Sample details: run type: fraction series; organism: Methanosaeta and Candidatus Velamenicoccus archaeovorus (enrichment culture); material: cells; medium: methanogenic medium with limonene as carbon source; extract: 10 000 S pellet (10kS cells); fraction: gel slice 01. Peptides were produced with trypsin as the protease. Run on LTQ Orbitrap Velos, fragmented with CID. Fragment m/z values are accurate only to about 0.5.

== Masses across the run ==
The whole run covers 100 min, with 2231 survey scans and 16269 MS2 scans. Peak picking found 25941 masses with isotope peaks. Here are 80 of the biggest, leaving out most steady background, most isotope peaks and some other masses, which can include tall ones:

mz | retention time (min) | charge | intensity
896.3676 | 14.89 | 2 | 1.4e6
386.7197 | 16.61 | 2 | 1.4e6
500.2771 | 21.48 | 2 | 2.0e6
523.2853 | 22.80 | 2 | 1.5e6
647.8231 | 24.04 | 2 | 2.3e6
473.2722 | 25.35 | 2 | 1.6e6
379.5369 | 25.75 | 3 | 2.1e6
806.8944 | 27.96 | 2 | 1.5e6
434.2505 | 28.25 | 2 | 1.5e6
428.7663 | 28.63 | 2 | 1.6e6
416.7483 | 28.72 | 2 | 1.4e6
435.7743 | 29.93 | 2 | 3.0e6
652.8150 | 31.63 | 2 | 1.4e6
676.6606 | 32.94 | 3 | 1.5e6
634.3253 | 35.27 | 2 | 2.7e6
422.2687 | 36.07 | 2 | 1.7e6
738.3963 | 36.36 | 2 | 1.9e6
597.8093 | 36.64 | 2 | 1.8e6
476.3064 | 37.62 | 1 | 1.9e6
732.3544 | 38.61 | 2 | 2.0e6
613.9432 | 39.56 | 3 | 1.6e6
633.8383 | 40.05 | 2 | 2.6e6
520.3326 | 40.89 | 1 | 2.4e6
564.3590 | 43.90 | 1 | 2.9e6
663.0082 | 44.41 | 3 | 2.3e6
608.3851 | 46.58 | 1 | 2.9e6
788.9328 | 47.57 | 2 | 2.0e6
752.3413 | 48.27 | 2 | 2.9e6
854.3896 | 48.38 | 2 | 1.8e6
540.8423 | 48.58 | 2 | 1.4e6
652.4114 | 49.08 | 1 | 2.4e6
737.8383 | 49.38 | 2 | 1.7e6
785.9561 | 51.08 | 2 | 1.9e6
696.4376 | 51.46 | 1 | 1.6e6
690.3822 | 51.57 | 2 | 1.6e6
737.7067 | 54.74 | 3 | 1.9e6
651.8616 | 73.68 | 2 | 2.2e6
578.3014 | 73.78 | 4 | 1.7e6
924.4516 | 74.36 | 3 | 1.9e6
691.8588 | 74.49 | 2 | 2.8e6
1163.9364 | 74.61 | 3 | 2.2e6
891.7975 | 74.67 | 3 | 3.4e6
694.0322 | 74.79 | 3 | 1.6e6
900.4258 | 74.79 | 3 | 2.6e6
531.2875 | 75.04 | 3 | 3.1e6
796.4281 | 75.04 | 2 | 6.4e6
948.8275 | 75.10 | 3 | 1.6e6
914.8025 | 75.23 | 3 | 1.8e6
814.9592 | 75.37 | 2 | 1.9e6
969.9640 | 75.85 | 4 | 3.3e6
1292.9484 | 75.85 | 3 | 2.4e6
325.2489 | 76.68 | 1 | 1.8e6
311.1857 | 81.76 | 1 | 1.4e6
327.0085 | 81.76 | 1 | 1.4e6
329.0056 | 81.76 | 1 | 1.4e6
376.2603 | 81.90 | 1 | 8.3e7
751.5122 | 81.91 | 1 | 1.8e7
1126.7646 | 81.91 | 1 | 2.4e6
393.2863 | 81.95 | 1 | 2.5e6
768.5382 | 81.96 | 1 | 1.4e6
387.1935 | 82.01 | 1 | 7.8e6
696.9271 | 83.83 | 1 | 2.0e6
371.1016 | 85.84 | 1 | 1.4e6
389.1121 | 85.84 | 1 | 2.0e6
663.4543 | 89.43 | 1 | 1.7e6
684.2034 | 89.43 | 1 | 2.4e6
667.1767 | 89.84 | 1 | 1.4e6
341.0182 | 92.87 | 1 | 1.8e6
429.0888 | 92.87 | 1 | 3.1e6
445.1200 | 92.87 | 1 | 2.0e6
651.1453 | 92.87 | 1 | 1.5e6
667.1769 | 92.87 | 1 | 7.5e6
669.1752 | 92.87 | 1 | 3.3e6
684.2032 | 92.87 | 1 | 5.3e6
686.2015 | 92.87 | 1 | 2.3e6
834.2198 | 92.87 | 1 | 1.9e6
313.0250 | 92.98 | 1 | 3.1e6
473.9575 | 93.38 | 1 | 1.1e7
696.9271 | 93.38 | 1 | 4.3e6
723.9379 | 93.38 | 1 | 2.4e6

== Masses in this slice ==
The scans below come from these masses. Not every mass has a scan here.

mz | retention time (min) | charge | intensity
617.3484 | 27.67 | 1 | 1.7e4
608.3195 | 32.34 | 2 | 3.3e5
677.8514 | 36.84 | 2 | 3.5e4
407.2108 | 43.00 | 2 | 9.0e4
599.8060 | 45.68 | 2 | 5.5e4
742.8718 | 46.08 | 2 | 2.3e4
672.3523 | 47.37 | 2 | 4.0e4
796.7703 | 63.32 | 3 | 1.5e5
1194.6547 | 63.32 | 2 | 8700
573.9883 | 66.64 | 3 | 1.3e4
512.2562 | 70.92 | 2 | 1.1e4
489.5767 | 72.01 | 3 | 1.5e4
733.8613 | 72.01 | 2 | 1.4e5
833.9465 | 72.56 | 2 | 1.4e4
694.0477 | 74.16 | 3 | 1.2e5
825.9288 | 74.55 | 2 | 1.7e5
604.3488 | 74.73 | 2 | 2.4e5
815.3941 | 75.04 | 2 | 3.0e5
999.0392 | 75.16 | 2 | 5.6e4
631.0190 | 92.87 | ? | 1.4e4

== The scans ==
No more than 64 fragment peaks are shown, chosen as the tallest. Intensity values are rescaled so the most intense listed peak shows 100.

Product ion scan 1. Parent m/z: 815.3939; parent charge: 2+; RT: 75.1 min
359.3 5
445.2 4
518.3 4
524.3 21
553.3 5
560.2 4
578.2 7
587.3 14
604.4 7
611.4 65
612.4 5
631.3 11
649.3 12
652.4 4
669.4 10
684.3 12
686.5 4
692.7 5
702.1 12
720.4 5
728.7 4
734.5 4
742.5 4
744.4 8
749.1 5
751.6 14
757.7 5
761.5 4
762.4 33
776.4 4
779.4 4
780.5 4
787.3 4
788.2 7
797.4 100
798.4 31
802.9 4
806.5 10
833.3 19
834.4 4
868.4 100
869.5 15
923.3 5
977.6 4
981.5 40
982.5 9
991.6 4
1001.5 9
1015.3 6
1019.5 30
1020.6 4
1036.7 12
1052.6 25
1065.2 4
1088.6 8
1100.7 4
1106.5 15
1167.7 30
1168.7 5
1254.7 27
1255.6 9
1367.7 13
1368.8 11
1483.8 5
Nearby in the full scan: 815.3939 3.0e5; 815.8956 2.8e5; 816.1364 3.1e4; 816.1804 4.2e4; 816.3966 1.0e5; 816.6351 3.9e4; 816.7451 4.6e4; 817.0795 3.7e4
Putative peptide: FDLSDALAWSYVDK (prob. 0.99)
Fragment annotation: 445.2: b4-H2O | 524.3: y4 | 560.2: b5-H2O | 578.2: b5 | 611.4: y5 | 612.4: y5 M+1 | 631.3: b6-H2O | 649.3: b6 | 684.3: y12++ | 734.5: a7 | 744.4: b7-H2O | 762.4: b7 | 779.4: y6-H2O | 780.5: y6-NH3 | 797.4: y6 | 798.4: y6 M+1 | 806.5: precursor-H2O++ | 833.3: b8 | 834.4: b8 M+1 | 868.4: y7 | 869.5: y7 M+1 | 981.5: y8 | 982.5: y8 M+1 | 991.6: a9 | 1001.5: b9-H2O | 1019.5: b9 | 1020.6: b9 M+1 | 1052.6: y9 | 1088.6: b10-H2O | 1106.5: b10 | 1167.7: y10 | 1168.7: y10 M+1 | 1254.7: y11 | 1255.6: y11 M+1 | 1367.7: y12 | 1368.8: y12 M+1 | 1483.8: b13

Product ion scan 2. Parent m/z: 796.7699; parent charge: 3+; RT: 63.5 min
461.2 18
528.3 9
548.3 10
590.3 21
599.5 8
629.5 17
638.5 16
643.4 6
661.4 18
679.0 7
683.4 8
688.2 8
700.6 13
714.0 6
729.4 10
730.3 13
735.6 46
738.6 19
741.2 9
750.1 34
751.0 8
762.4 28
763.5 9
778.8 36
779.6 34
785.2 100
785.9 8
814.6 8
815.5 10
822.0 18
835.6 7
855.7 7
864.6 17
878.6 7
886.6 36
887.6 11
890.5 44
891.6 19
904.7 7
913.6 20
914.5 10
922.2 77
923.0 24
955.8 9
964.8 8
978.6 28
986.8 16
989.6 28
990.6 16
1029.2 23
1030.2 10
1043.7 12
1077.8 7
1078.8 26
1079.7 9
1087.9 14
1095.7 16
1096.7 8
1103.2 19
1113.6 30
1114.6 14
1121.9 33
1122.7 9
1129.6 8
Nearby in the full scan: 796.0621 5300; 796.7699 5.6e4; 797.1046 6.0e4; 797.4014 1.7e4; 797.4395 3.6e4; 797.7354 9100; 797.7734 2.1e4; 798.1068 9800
Putative peptide: LTALNTSIVTVGTQVQTAESNIK (prob. 0.99)
Fragment annotation: 461.2: y4 | 590.3: y5 | 638.5: y12++ | 643.4: y6-H2O | 661.4: y6 | 679.0: y13-H2O++ | 683.4: b7-H2O | 688.2: y13++ | 700.6: b14++ | 738.6: y14++ | 750.1: b15++ | 762.4: y7 | 763.5: y7 M+1 | 835.6: y16-H2O++ | 855.7: b17-H2O++ | 864.6: b17++ | 890.5: y8 | 891.6: y8 M+1 | 913.6: b9 | 914.5: b9 M+1 | 964.8: b19++ | 989.6: y9 | 990.6: y9 M+1 | 1087.9: y21++ | 1095.7: b11-H2O | 1113.6: b11 | 1114.6: b11 M+1 | 1121.9: b22++

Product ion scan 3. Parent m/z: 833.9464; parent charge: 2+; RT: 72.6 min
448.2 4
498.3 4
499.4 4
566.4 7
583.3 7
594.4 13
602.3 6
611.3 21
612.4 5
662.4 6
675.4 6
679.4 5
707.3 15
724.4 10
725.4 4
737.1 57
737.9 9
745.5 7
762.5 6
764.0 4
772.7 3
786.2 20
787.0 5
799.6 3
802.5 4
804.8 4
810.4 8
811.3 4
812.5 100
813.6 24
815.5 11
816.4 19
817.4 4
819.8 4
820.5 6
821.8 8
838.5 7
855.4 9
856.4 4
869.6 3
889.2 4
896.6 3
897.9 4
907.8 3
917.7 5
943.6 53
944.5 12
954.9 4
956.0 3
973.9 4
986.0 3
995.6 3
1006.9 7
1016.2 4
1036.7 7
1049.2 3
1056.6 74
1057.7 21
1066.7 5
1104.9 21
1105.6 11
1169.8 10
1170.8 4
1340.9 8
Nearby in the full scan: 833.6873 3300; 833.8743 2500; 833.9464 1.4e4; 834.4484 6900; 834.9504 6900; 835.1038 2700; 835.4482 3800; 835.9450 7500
Putative peptide: YYGNILMPLGDVIAK (prob. 0.90)
Fragment annotation: 498.3: b4 | 583.3: a5 | 594.4: b5-NH3 | 602.3: y6 | 611.3: b5 | 612.4: b5 M+1 | 707.3: b6-NH3 | 724.4: b6 | 725.4: b6 M+1 | 812.5: y8 | 813.6: y8 M+1 | 838.5: b7-NH3 | 855.4: b7 | 856.4: b7 M+1 | 943.6: y9 | 944.5: y9 M+1 | 1056.6: y10 | 1057.7: y10 M+1 | 1105.6: b10-NH3 | 1169.8: y11 | 1170.8: y11 M+1 | 1340.9: y13

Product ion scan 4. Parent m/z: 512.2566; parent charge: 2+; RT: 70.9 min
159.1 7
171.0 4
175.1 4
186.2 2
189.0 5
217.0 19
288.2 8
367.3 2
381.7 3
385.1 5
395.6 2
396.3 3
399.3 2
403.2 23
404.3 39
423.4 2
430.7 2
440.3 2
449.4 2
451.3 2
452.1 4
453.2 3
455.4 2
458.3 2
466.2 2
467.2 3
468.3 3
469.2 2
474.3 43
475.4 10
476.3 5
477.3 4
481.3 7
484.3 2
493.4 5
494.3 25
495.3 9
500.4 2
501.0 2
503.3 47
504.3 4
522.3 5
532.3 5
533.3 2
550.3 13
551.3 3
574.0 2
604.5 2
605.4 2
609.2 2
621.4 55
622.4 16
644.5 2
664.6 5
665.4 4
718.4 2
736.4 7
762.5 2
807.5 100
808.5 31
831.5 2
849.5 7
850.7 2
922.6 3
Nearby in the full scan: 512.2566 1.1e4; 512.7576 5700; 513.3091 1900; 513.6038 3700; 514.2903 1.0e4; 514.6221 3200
Putative peptide: TDWFWLR (prob. 0.99)
Fragment annotation: 159.1: W immonium | 175.1: y1 | 189.0: a2 | 217.0: b2 | 288.2: y2 | 385.1: b3-H2O | 403.2: b3 | 404.3: y5++ | 474.3: y3 | 475.4: y3 M+1 | 503.3: precursor-H2O++ | 522.3: a4 | 532.3: b4-H2O | 533.3: b4-H2O M+1 | 550.3: b4 | 551.3: b4 M+1 | 621.4: y4 | 622.4: y4 M+1 | 718.4: b5-H2O | 736.4: b5 | 807.5: y5 | 808.5: y5 M+1 | 831.5: b6-H2O | 849.5: b6 | 850.7: b6 M+1 | 922.6: y6

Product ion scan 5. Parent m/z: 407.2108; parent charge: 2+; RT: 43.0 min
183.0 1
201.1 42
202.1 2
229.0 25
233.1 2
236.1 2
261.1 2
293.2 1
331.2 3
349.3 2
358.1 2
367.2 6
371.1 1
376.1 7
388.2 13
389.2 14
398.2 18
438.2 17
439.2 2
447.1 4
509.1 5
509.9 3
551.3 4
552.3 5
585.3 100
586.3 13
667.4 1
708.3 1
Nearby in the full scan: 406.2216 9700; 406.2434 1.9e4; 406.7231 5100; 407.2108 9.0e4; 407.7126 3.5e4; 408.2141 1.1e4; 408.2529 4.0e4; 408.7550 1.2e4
Putative peptide: DLFAGYK (prob. 0.99)
Fragment annotation: 201.1: a2 | 229.0: b2 | 358.1: b3-H2O | 367.2: y3 | 376.1: b3 | 398.2: precursor-H2O++ | 438.2: y4 | 439.2: y4 M+1 | 447.1: b4 | 585.3: y5 | 586.3: y5 M+1

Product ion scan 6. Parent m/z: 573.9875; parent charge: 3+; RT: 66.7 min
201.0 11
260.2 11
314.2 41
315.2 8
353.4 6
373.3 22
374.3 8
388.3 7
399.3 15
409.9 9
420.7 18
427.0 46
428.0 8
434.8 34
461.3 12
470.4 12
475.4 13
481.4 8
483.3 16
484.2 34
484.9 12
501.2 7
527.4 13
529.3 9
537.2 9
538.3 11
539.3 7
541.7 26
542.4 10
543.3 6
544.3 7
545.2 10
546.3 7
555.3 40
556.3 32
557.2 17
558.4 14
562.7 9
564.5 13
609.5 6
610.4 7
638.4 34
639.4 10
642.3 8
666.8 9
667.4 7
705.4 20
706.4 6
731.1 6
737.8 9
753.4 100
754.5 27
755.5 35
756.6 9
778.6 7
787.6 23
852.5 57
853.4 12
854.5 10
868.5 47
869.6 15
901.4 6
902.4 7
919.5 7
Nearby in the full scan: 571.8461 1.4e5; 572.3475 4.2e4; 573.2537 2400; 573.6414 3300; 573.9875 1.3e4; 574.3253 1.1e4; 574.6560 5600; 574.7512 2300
Putative peptide: VDKLADILVDYSAAVK (prob. 0.99)
Fragment annotation: 388.3: y4 | 427.0: y8++ | 434.8: b8++ | 475.4: y5 | 483.3: y9++ | 484.2: b9++ | 527.4: b5 | 638.4: y6 | 639.4: y6 M+1 | 642.3: b6 | 753.4: y7 | 754.5: y7 M+1 | 755.5: b7 | 756.6: b7 M+1 | 778.6: b15-H2O++ | 787.6: b15++ | 852.5: y8 | 853.4: y8 M+1 | 868.5: b8 | 869.6: b8 M+1

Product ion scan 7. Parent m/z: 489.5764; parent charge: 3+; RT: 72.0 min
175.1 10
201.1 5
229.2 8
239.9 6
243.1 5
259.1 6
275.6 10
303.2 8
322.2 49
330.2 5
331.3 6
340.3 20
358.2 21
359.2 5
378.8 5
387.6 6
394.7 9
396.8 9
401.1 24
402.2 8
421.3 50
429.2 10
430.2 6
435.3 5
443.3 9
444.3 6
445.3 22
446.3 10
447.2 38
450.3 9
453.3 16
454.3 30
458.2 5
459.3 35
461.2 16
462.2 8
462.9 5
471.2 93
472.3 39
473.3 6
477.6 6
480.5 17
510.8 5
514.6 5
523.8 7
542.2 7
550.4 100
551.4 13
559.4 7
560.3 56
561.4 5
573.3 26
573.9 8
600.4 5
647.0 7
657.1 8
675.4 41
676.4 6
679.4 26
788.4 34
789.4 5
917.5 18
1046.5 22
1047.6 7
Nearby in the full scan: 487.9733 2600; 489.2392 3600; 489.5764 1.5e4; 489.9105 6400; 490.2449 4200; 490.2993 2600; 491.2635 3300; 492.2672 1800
Putative peptide: GPYEIDLEEVFR (prob. 0.99)
Fragment annotation: 175.1: y1 | 322.2: y2 | 340.3: y5++ | 394.7: b7++ | 396.8: y6++ | 421.3: y3 | 429.2: b4-H2O | 445.3: y7-H2O++ | 447.2: b4 | 450.3: b8-H2O++ | 454.3: y7++ | 459.3: b8++ | 510.8: y8++ | 523.8: b9++ | 550.4: y4 | 551.4: y4 M+1 | 560.3: b5 | 561.4: b5 M+1 | 573.3: b10++ | 647.0: b11++ | 657.1: y10++ | 675.4: b6 | 676.4: b6 M+1 | 679.4: y5 | 788.4: b7 | 789.4: b7 M+1 | 917.5: b8 | 1046.5: b9 | 1047.6: b9 M+1

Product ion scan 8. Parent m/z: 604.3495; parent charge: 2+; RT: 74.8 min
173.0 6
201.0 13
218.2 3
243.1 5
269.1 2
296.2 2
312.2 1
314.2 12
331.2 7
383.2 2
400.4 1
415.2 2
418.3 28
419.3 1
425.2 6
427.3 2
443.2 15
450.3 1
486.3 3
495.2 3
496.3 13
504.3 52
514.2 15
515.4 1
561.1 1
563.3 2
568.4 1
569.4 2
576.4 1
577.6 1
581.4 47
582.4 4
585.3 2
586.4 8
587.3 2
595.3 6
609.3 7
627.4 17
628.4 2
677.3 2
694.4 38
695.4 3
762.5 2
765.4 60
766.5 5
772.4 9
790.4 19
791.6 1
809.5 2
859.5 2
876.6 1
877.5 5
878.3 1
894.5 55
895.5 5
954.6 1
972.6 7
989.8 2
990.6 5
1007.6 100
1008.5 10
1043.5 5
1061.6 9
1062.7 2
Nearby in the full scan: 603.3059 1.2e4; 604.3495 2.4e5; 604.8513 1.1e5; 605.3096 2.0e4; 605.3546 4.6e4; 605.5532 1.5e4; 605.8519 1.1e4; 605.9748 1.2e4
Putative peptide: SILEAIYSLAK (prob. 0.99)
Fragment annotation: 173.0: a2 | 201.0: b2 | 218.2: y2 | 314.2: b3 | 331.2: y3 | 415.2: a4 | 418.3: y4 | 419.3: y4 M+1 | 425.2: b4-H2O | 443.2: b4 | 486.3: a5 | 496.3: b5-H2O | 504.3: y9++ | 514.2: b5 | 515.4: b5 M+1 | 581.4: y5 | 582.4: y5 M+1 | 595.3: precursor-H2O++ | 609.3: b6-H2O | 627.4: b6 | 628.4: b6 M+1 | 694.4: y6 | 695.4: y6 M+1 | 765.4: y7 | 766.5: y7 M+1 | 772.4: b7-H2O | 790.4: b7 | 791.6: b7 M+1 | 859.5: b8-H2O | 894.5: y8 | 895.5: y8 M+1 | 972.6: b9-H2O | 1007.6: y9 | 1008.5: y9 M+1 | 1043.5: b10-H2O | 1061.6: b10 | 1062.7: b10 M+1

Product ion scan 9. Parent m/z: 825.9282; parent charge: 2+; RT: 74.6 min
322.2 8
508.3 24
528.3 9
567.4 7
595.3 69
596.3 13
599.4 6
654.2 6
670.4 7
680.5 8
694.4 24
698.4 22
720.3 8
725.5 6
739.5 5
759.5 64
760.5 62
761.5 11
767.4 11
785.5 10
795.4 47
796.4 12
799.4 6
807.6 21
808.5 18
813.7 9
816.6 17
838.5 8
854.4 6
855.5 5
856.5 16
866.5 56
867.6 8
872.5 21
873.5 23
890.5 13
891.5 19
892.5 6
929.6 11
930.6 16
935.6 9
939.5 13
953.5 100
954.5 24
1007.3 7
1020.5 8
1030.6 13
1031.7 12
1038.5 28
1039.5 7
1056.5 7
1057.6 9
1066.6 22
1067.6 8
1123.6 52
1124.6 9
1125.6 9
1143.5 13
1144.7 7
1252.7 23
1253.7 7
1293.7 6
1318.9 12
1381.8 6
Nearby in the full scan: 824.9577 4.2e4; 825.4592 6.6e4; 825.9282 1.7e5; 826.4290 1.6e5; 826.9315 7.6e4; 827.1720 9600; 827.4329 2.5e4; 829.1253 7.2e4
Putative peptide: VGLEEGLSATVSWFR (prob. 0.99)
Fragment annotation: 322.2: y2 | 508.3: y3 | 528.3: b5 | 567.4: b6-H2O | 595.3: y4 | 596.3: y4 M+1 | 670.4: a7 | 680.5: b7-H2O | 694.4: y5 | 698.4: b7 | 767.4: b8-H2O | 785.5: b8 | 795.4: y6 | 796.4: y6 M+1 | 838.5: b9-H2O | 856.5: b9 | 866.5: y7 | 867.6: y7 M+1 | 935.6: y8-H2O | 939.5: b10-H2O | 953.5: y8 | 954.5: y8 M+1 | 1038.5: b11-H2O | 1039.5: b11-H2O M+1 | 1056.5: b11 | 1066.6: y9 | 1067.6: y9 M+1 | 1123.6: y10 | 1124.6: y10 M+1 | 1252.7: y11 | 1253.7: y11 M+1 | 1381.8: y12

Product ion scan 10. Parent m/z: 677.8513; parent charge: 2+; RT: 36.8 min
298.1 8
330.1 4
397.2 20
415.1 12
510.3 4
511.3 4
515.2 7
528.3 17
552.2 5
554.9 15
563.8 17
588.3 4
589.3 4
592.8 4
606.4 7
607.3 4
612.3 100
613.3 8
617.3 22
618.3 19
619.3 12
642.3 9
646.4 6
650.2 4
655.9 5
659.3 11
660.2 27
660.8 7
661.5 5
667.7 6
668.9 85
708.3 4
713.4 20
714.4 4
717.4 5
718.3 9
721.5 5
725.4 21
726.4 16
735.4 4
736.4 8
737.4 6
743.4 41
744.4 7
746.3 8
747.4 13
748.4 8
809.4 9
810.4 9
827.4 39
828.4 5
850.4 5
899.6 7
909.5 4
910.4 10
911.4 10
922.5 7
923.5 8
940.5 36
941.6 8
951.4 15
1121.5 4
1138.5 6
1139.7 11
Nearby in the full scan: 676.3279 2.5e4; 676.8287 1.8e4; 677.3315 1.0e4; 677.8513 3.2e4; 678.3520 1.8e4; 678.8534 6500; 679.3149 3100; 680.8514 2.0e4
Putative peptide: DISVINTPPENR (prob. 0.99)
Fragment annotation: 298.1: b3-H2O | 397.2: b4-H2O | 415.1: b4 | 510.3: b5-H2O | 515.2: y4 | 528.3: b5 | 554.9: y10-H2O++ | 563.8: y10++ | 612.3: y5 | 613.3: y5 M+1 | 642.3: b6 | 668.9: precursor-H2O++ | 713.4: y6 | 714.4: y6 M+1 | 725.4: b7-H2O | 743.4: b7 | 744.4: b7 M+1 | 809.4: y7-H2O | 810.4: y7-NH3 | 827.4: y7 | 828.4: y7 M+1 | 909.5: a9 | 922.5: y8-H2O | 923.5: y8-NH3 | 940.5: y8 | 941.6: y8 M+1

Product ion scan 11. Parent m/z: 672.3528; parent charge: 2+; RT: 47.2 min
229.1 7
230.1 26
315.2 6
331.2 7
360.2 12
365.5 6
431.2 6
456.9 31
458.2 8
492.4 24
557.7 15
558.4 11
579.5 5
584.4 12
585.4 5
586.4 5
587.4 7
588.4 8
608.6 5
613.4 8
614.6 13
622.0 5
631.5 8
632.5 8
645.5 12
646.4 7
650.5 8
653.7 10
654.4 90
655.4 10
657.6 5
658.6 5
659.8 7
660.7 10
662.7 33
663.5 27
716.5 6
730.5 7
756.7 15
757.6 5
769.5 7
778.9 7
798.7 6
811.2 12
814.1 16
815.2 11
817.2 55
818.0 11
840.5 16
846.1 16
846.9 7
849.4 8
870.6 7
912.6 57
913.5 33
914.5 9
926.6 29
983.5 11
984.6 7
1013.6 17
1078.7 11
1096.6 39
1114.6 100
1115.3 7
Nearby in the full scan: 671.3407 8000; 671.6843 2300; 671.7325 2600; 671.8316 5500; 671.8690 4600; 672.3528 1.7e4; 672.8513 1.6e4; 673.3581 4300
Putative peptide: none found

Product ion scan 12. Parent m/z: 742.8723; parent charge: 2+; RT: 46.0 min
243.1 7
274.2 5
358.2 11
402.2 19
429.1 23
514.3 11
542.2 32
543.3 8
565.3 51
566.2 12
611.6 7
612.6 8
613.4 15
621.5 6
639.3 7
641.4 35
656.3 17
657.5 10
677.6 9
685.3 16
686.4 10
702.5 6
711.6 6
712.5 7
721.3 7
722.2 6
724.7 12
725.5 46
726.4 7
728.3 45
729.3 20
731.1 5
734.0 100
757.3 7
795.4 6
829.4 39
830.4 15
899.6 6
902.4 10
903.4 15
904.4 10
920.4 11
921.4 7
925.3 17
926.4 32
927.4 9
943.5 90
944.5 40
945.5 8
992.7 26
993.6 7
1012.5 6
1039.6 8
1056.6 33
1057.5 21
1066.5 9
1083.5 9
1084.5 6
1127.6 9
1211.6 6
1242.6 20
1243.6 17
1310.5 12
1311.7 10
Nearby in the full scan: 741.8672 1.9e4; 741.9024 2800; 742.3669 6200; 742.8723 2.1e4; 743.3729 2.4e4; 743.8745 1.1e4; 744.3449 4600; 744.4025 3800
Putative peptide: IEDALNTYYQVR (prob. 0.99)
Fragment annotation: 243.1: b2 | 274.2: y2 | 358.2: b3 | 402.2: y3 | 429.1: b4 | 514.3: a5 | 542.2: b5 | 543.3: b5 M+1 | 565.3: y4 | 566.2: y4 M+1 | 639.3: b6-NH3 | 656.3: b6 | 657.5: b6 M+1 | 728.3: y5 | 729.3: y5 M+1 | 734.0: precursor-H2O++ | 757.3: b7 | 829.4: y6 | 830.4: y6 M+1 | 902.4: b8-H2O | 903.4: b8-NH3 | 904.4: b8-NH3 M+1 | 920.4: b8 | 921.4: b8 M+1 | 925.3: y7-H2O | 926.4: y7-NH3 | 927.4: y7-NH3 M+1 | 943.5: y7 | 944.5: y7 M+1 | 1039.6: y8-NH3 | 1056.6: y8 | 1057.5: y8 M+1 | 1066.5: b9-NH3 | 1083.5: b9 | 1084.5: b9 M+1 | 1127.6: y9 | 1211.6: b10 | 1242.6: y10 | 1243.6: y10 M+1 | 1310.5: b11

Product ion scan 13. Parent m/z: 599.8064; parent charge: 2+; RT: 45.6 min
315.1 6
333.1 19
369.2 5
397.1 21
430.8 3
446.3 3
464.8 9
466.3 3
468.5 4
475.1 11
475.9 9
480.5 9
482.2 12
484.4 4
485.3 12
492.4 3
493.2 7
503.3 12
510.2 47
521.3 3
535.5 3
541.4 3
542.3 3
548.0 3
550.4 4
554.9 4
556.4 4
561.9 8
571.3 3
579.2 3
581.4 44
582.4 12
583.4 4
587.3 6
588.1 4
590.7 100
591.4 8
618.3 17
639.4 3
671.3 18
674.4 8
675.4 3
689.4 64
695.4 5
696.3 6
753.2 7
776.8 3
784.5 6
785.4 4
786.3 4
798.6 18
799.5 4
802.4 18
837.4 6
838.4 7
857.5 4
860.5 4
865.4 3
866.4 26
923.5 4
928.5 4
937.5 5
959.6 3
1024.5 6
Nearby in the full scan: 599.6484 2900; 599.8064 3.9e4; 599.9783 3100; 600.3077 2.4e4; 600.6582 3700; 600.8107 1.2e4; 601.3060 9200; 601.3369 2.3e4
Putative peptide: (pyro)-QGEVIADGIGTR (prob. 0.99)
Fragment annotation: 315.1: y3-H2O | 333.1: y3 | 369.2: a4 | 397.1: b4 | 446.3: y4 | 482.2: a5 | 485.3: y5-H2O | 493.2: b5-NH3 | 503.3: y5 | 510.2: b5 | 581.4: b6 | 582.4: b6 M+1 | 590.7: precursor-H2O++ | 618.3: y6 | 671.3: y7-H2O | 689.4: y7 | 696.3: b7 | 753.2: b8 | 784.5: y8-H2O | 802.4: y8 | 838.4: a9 | 866.4: b9 | 923.5: b10 | 1024.5: b11

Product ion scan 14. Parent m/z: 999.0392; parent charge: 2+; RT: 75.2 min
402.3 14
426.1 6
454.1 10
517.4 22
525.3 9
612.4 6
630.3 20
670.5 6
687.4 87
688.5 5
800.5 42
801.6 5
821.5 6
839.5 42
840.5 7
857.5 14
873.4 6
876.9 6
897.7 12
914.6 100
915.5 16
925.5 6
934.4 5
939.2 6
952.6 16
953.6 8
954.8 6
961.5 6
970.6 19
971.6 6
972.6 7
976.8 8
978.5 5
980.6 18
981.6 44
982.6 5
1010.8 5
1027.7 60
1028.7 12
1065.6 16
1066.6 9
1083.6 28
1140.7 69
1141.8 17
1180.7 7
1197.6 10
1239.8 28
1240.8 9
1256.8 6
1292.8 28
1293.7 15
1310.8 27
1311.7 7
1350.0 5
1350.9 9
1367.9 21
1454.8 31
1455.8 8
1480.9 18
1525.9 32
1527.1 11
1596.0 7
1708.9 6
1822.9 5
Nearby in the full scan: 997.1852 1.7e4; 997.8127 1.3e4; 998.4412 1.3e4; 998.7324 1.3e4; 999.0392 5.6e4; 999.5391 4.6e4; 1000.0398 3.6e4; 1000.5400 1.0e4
Putative peptide: EGEGVASQVLLNLGLDLNR (prob. 0.99)
Fragment annotation: 402.3: y3 | 454.1: b5-H2O | 517.4: y4 | 525.3: b6-H2O | 630.3: b7 | 670.5: y6-NH3 | 687.4: y6 | 688.5: y6 M+1 | 800.5: y7 | 801.6: y7 M+1 | 839.5: b9-H2O | 857.5: b9 | 914.6: y8 | 915.5: y8 M+1 | 952.6: b10-H2O | 970.6: b10 | 971.6: b10 M+1 | 1027.7: y9 | 1028.7: y9 M+1 | 1065.6: b11-H2O | 1083.6: b11 | 1140.7: y10 | 1141.8: y10 M+1 | 1180.7: b12-NH3 | 1197.6: b12 | 1239.8: y11 | 1240.8: y11 M+1 | 1292.8: b13-H2O | 1310.8: b13 | 1311.7: b13 M+1 | 1350.0: y12-H2O | 1350.9: y12-NH3 or b14-NH3 | 1367.9: y12 | 1454.8: y13 | 1455.8: y13 M+1 | 1480.9: b15 | 1525.9: y14 | 1527.1: y14 M+1 | 1596.0: b16 | 1708.9: b17 | 1822.9: b18

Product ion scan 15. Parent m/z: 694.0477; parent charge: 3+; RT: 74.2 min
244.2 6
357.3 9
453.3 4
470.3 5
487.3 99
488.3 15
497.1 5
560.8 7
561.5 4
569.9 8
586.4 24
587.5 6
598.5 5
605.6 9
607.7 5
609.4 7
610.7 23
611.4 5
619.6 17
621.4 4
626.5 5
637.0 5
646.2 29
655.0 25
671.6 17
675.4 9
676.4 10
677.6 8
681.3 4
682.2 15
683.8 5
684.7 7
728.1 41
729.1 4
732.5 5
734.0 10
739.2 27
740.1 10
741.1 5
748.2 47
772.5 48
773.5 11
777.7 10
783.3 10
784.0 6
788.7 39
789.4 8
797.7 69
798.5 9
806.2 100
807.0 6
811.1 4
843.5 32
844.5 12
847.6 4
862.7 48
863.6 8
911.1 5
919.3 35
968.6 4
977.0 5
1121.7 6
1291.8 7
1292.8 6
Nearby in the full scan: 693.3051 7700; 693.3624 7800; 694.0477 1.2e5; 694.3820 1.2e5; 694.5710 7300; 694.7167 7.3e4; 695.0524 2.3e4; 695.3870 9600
Putative peptide: QDLLGVIRDQVAWVPASGR (prob. 0.99)
Fragment annotation: 244.2: b2 | 357.3: b3 | 453.3: b4-NH3 | 470.3: b4 | 487.3: y5 | 488.3: y5 M+1 | 569.9: b10++ | 586.4: y6 | 587.5: y6 M+1 | 609.4: b6-NH3 | 619.6: b11++ | 626.5: b6 | 655.0: b12++ | 671.6: y12++ | 728.1: y13++ | 739.2: b13-H2O++ | 748.2: b13++ | 772.5: y7 | 773.5: y7 M+1 | 777.7: y14++ | 788.7: b14-H2O++ | 797.7: b14++ | 806.2: y15++ | 843.5: y8 | 844.5: y8 M+1 | 862.7: y16++ | 919.3: y17++ | 1291.8: b12-NH3 | 1292.8: b12-NH3 M+1

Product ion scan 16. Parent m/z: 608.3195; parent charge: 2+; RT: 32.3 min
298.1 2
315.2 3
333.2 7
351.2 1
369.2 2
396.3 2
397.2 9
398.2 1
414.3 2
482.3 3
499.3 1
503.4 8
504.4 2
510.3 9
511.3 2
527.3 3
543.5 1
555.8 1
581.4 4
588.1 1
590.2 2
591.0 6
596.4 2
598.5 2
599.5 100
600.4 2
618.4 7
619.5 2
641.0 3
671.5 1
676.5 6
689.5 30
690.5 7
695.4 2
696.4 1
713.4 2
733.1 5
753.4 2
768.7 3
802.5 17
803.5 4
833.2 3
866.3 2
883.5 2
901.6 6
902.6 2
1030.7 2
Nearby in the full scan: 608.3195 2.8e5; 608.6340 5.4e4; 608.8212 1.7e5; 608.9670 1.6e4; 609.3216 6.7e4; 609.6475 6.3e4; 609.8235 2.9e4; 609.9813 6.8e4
Relative to scan 13, this peptide measures about 17.03 Da heavier. Recurring here: that scan's y3, y5, y6, y7 and y8. Shifted by that mass: scan 13's b4 to 414.3, b5 to 527.3, b7 to 713.4.
Putative peptide: QGEVIADGIGTR (prob. 0.99)
Fragment annotation: 315.2: b3 | 333.2: y3 | 397.2: b4-NH3 | 398.2: b4-NH3 M+1 | 414.3: b4 | 503.4: y5 | 504.4: y5 M+1 | 510.3: b5-NH3 | 511.3: b5-NH3 M+1 | 527.3: b5 | 581.4: b6-NH3 | 599.5: precursor-H2O++ | 618.4: y6 | 619.5: y6 M+1 | 689.5: y7 | 690.5: y7 M+1 | 713.4: b7 | 802.5: y8 | 803.5: y8 M+1 | 901.6: y9 | 902.6: y9 M+1

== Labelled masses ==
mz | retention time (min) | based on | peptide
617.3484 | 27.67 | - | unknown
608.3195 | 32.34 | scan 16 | QGEVIADGIGTR
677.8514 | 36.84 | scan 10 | DISVINTPPENR
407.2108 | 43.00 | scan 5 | DLFAGYK
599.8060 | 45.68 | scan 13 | (pyro)-QGEVIADGIGTR
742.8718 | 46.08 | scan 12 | IEDALNTYYQVR
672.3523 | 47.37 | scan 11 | unknown
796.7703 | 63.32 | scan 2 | LTALNTSIVTVGTQVQTAESNIK
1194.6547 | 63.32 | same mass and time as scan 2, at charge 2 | LTALNTSIVTVGTQVQTAESNIK
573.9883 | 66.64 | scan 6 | VDKLADILVDYSAAVK
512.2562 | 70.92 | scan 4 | TDWFWLR
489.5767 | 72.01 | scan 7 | GPYEIDLEEVFR
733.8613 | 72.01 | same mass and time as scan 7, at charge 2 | GPYEIDLEEVFR
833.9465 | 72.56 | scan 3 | YYGNILMPLGDVIAK
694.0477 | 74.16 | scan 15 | QDLLGVIRDQVAWVPASGR
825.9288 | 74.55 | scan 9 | VGLEEGLSATVSWFR
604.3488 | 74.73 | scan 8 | SILEAIYSLAK
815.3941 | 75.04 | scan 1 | FDLSDALAWSYVDK
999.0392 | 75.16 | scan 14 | EGEGVASQVLLNLGLDLNR
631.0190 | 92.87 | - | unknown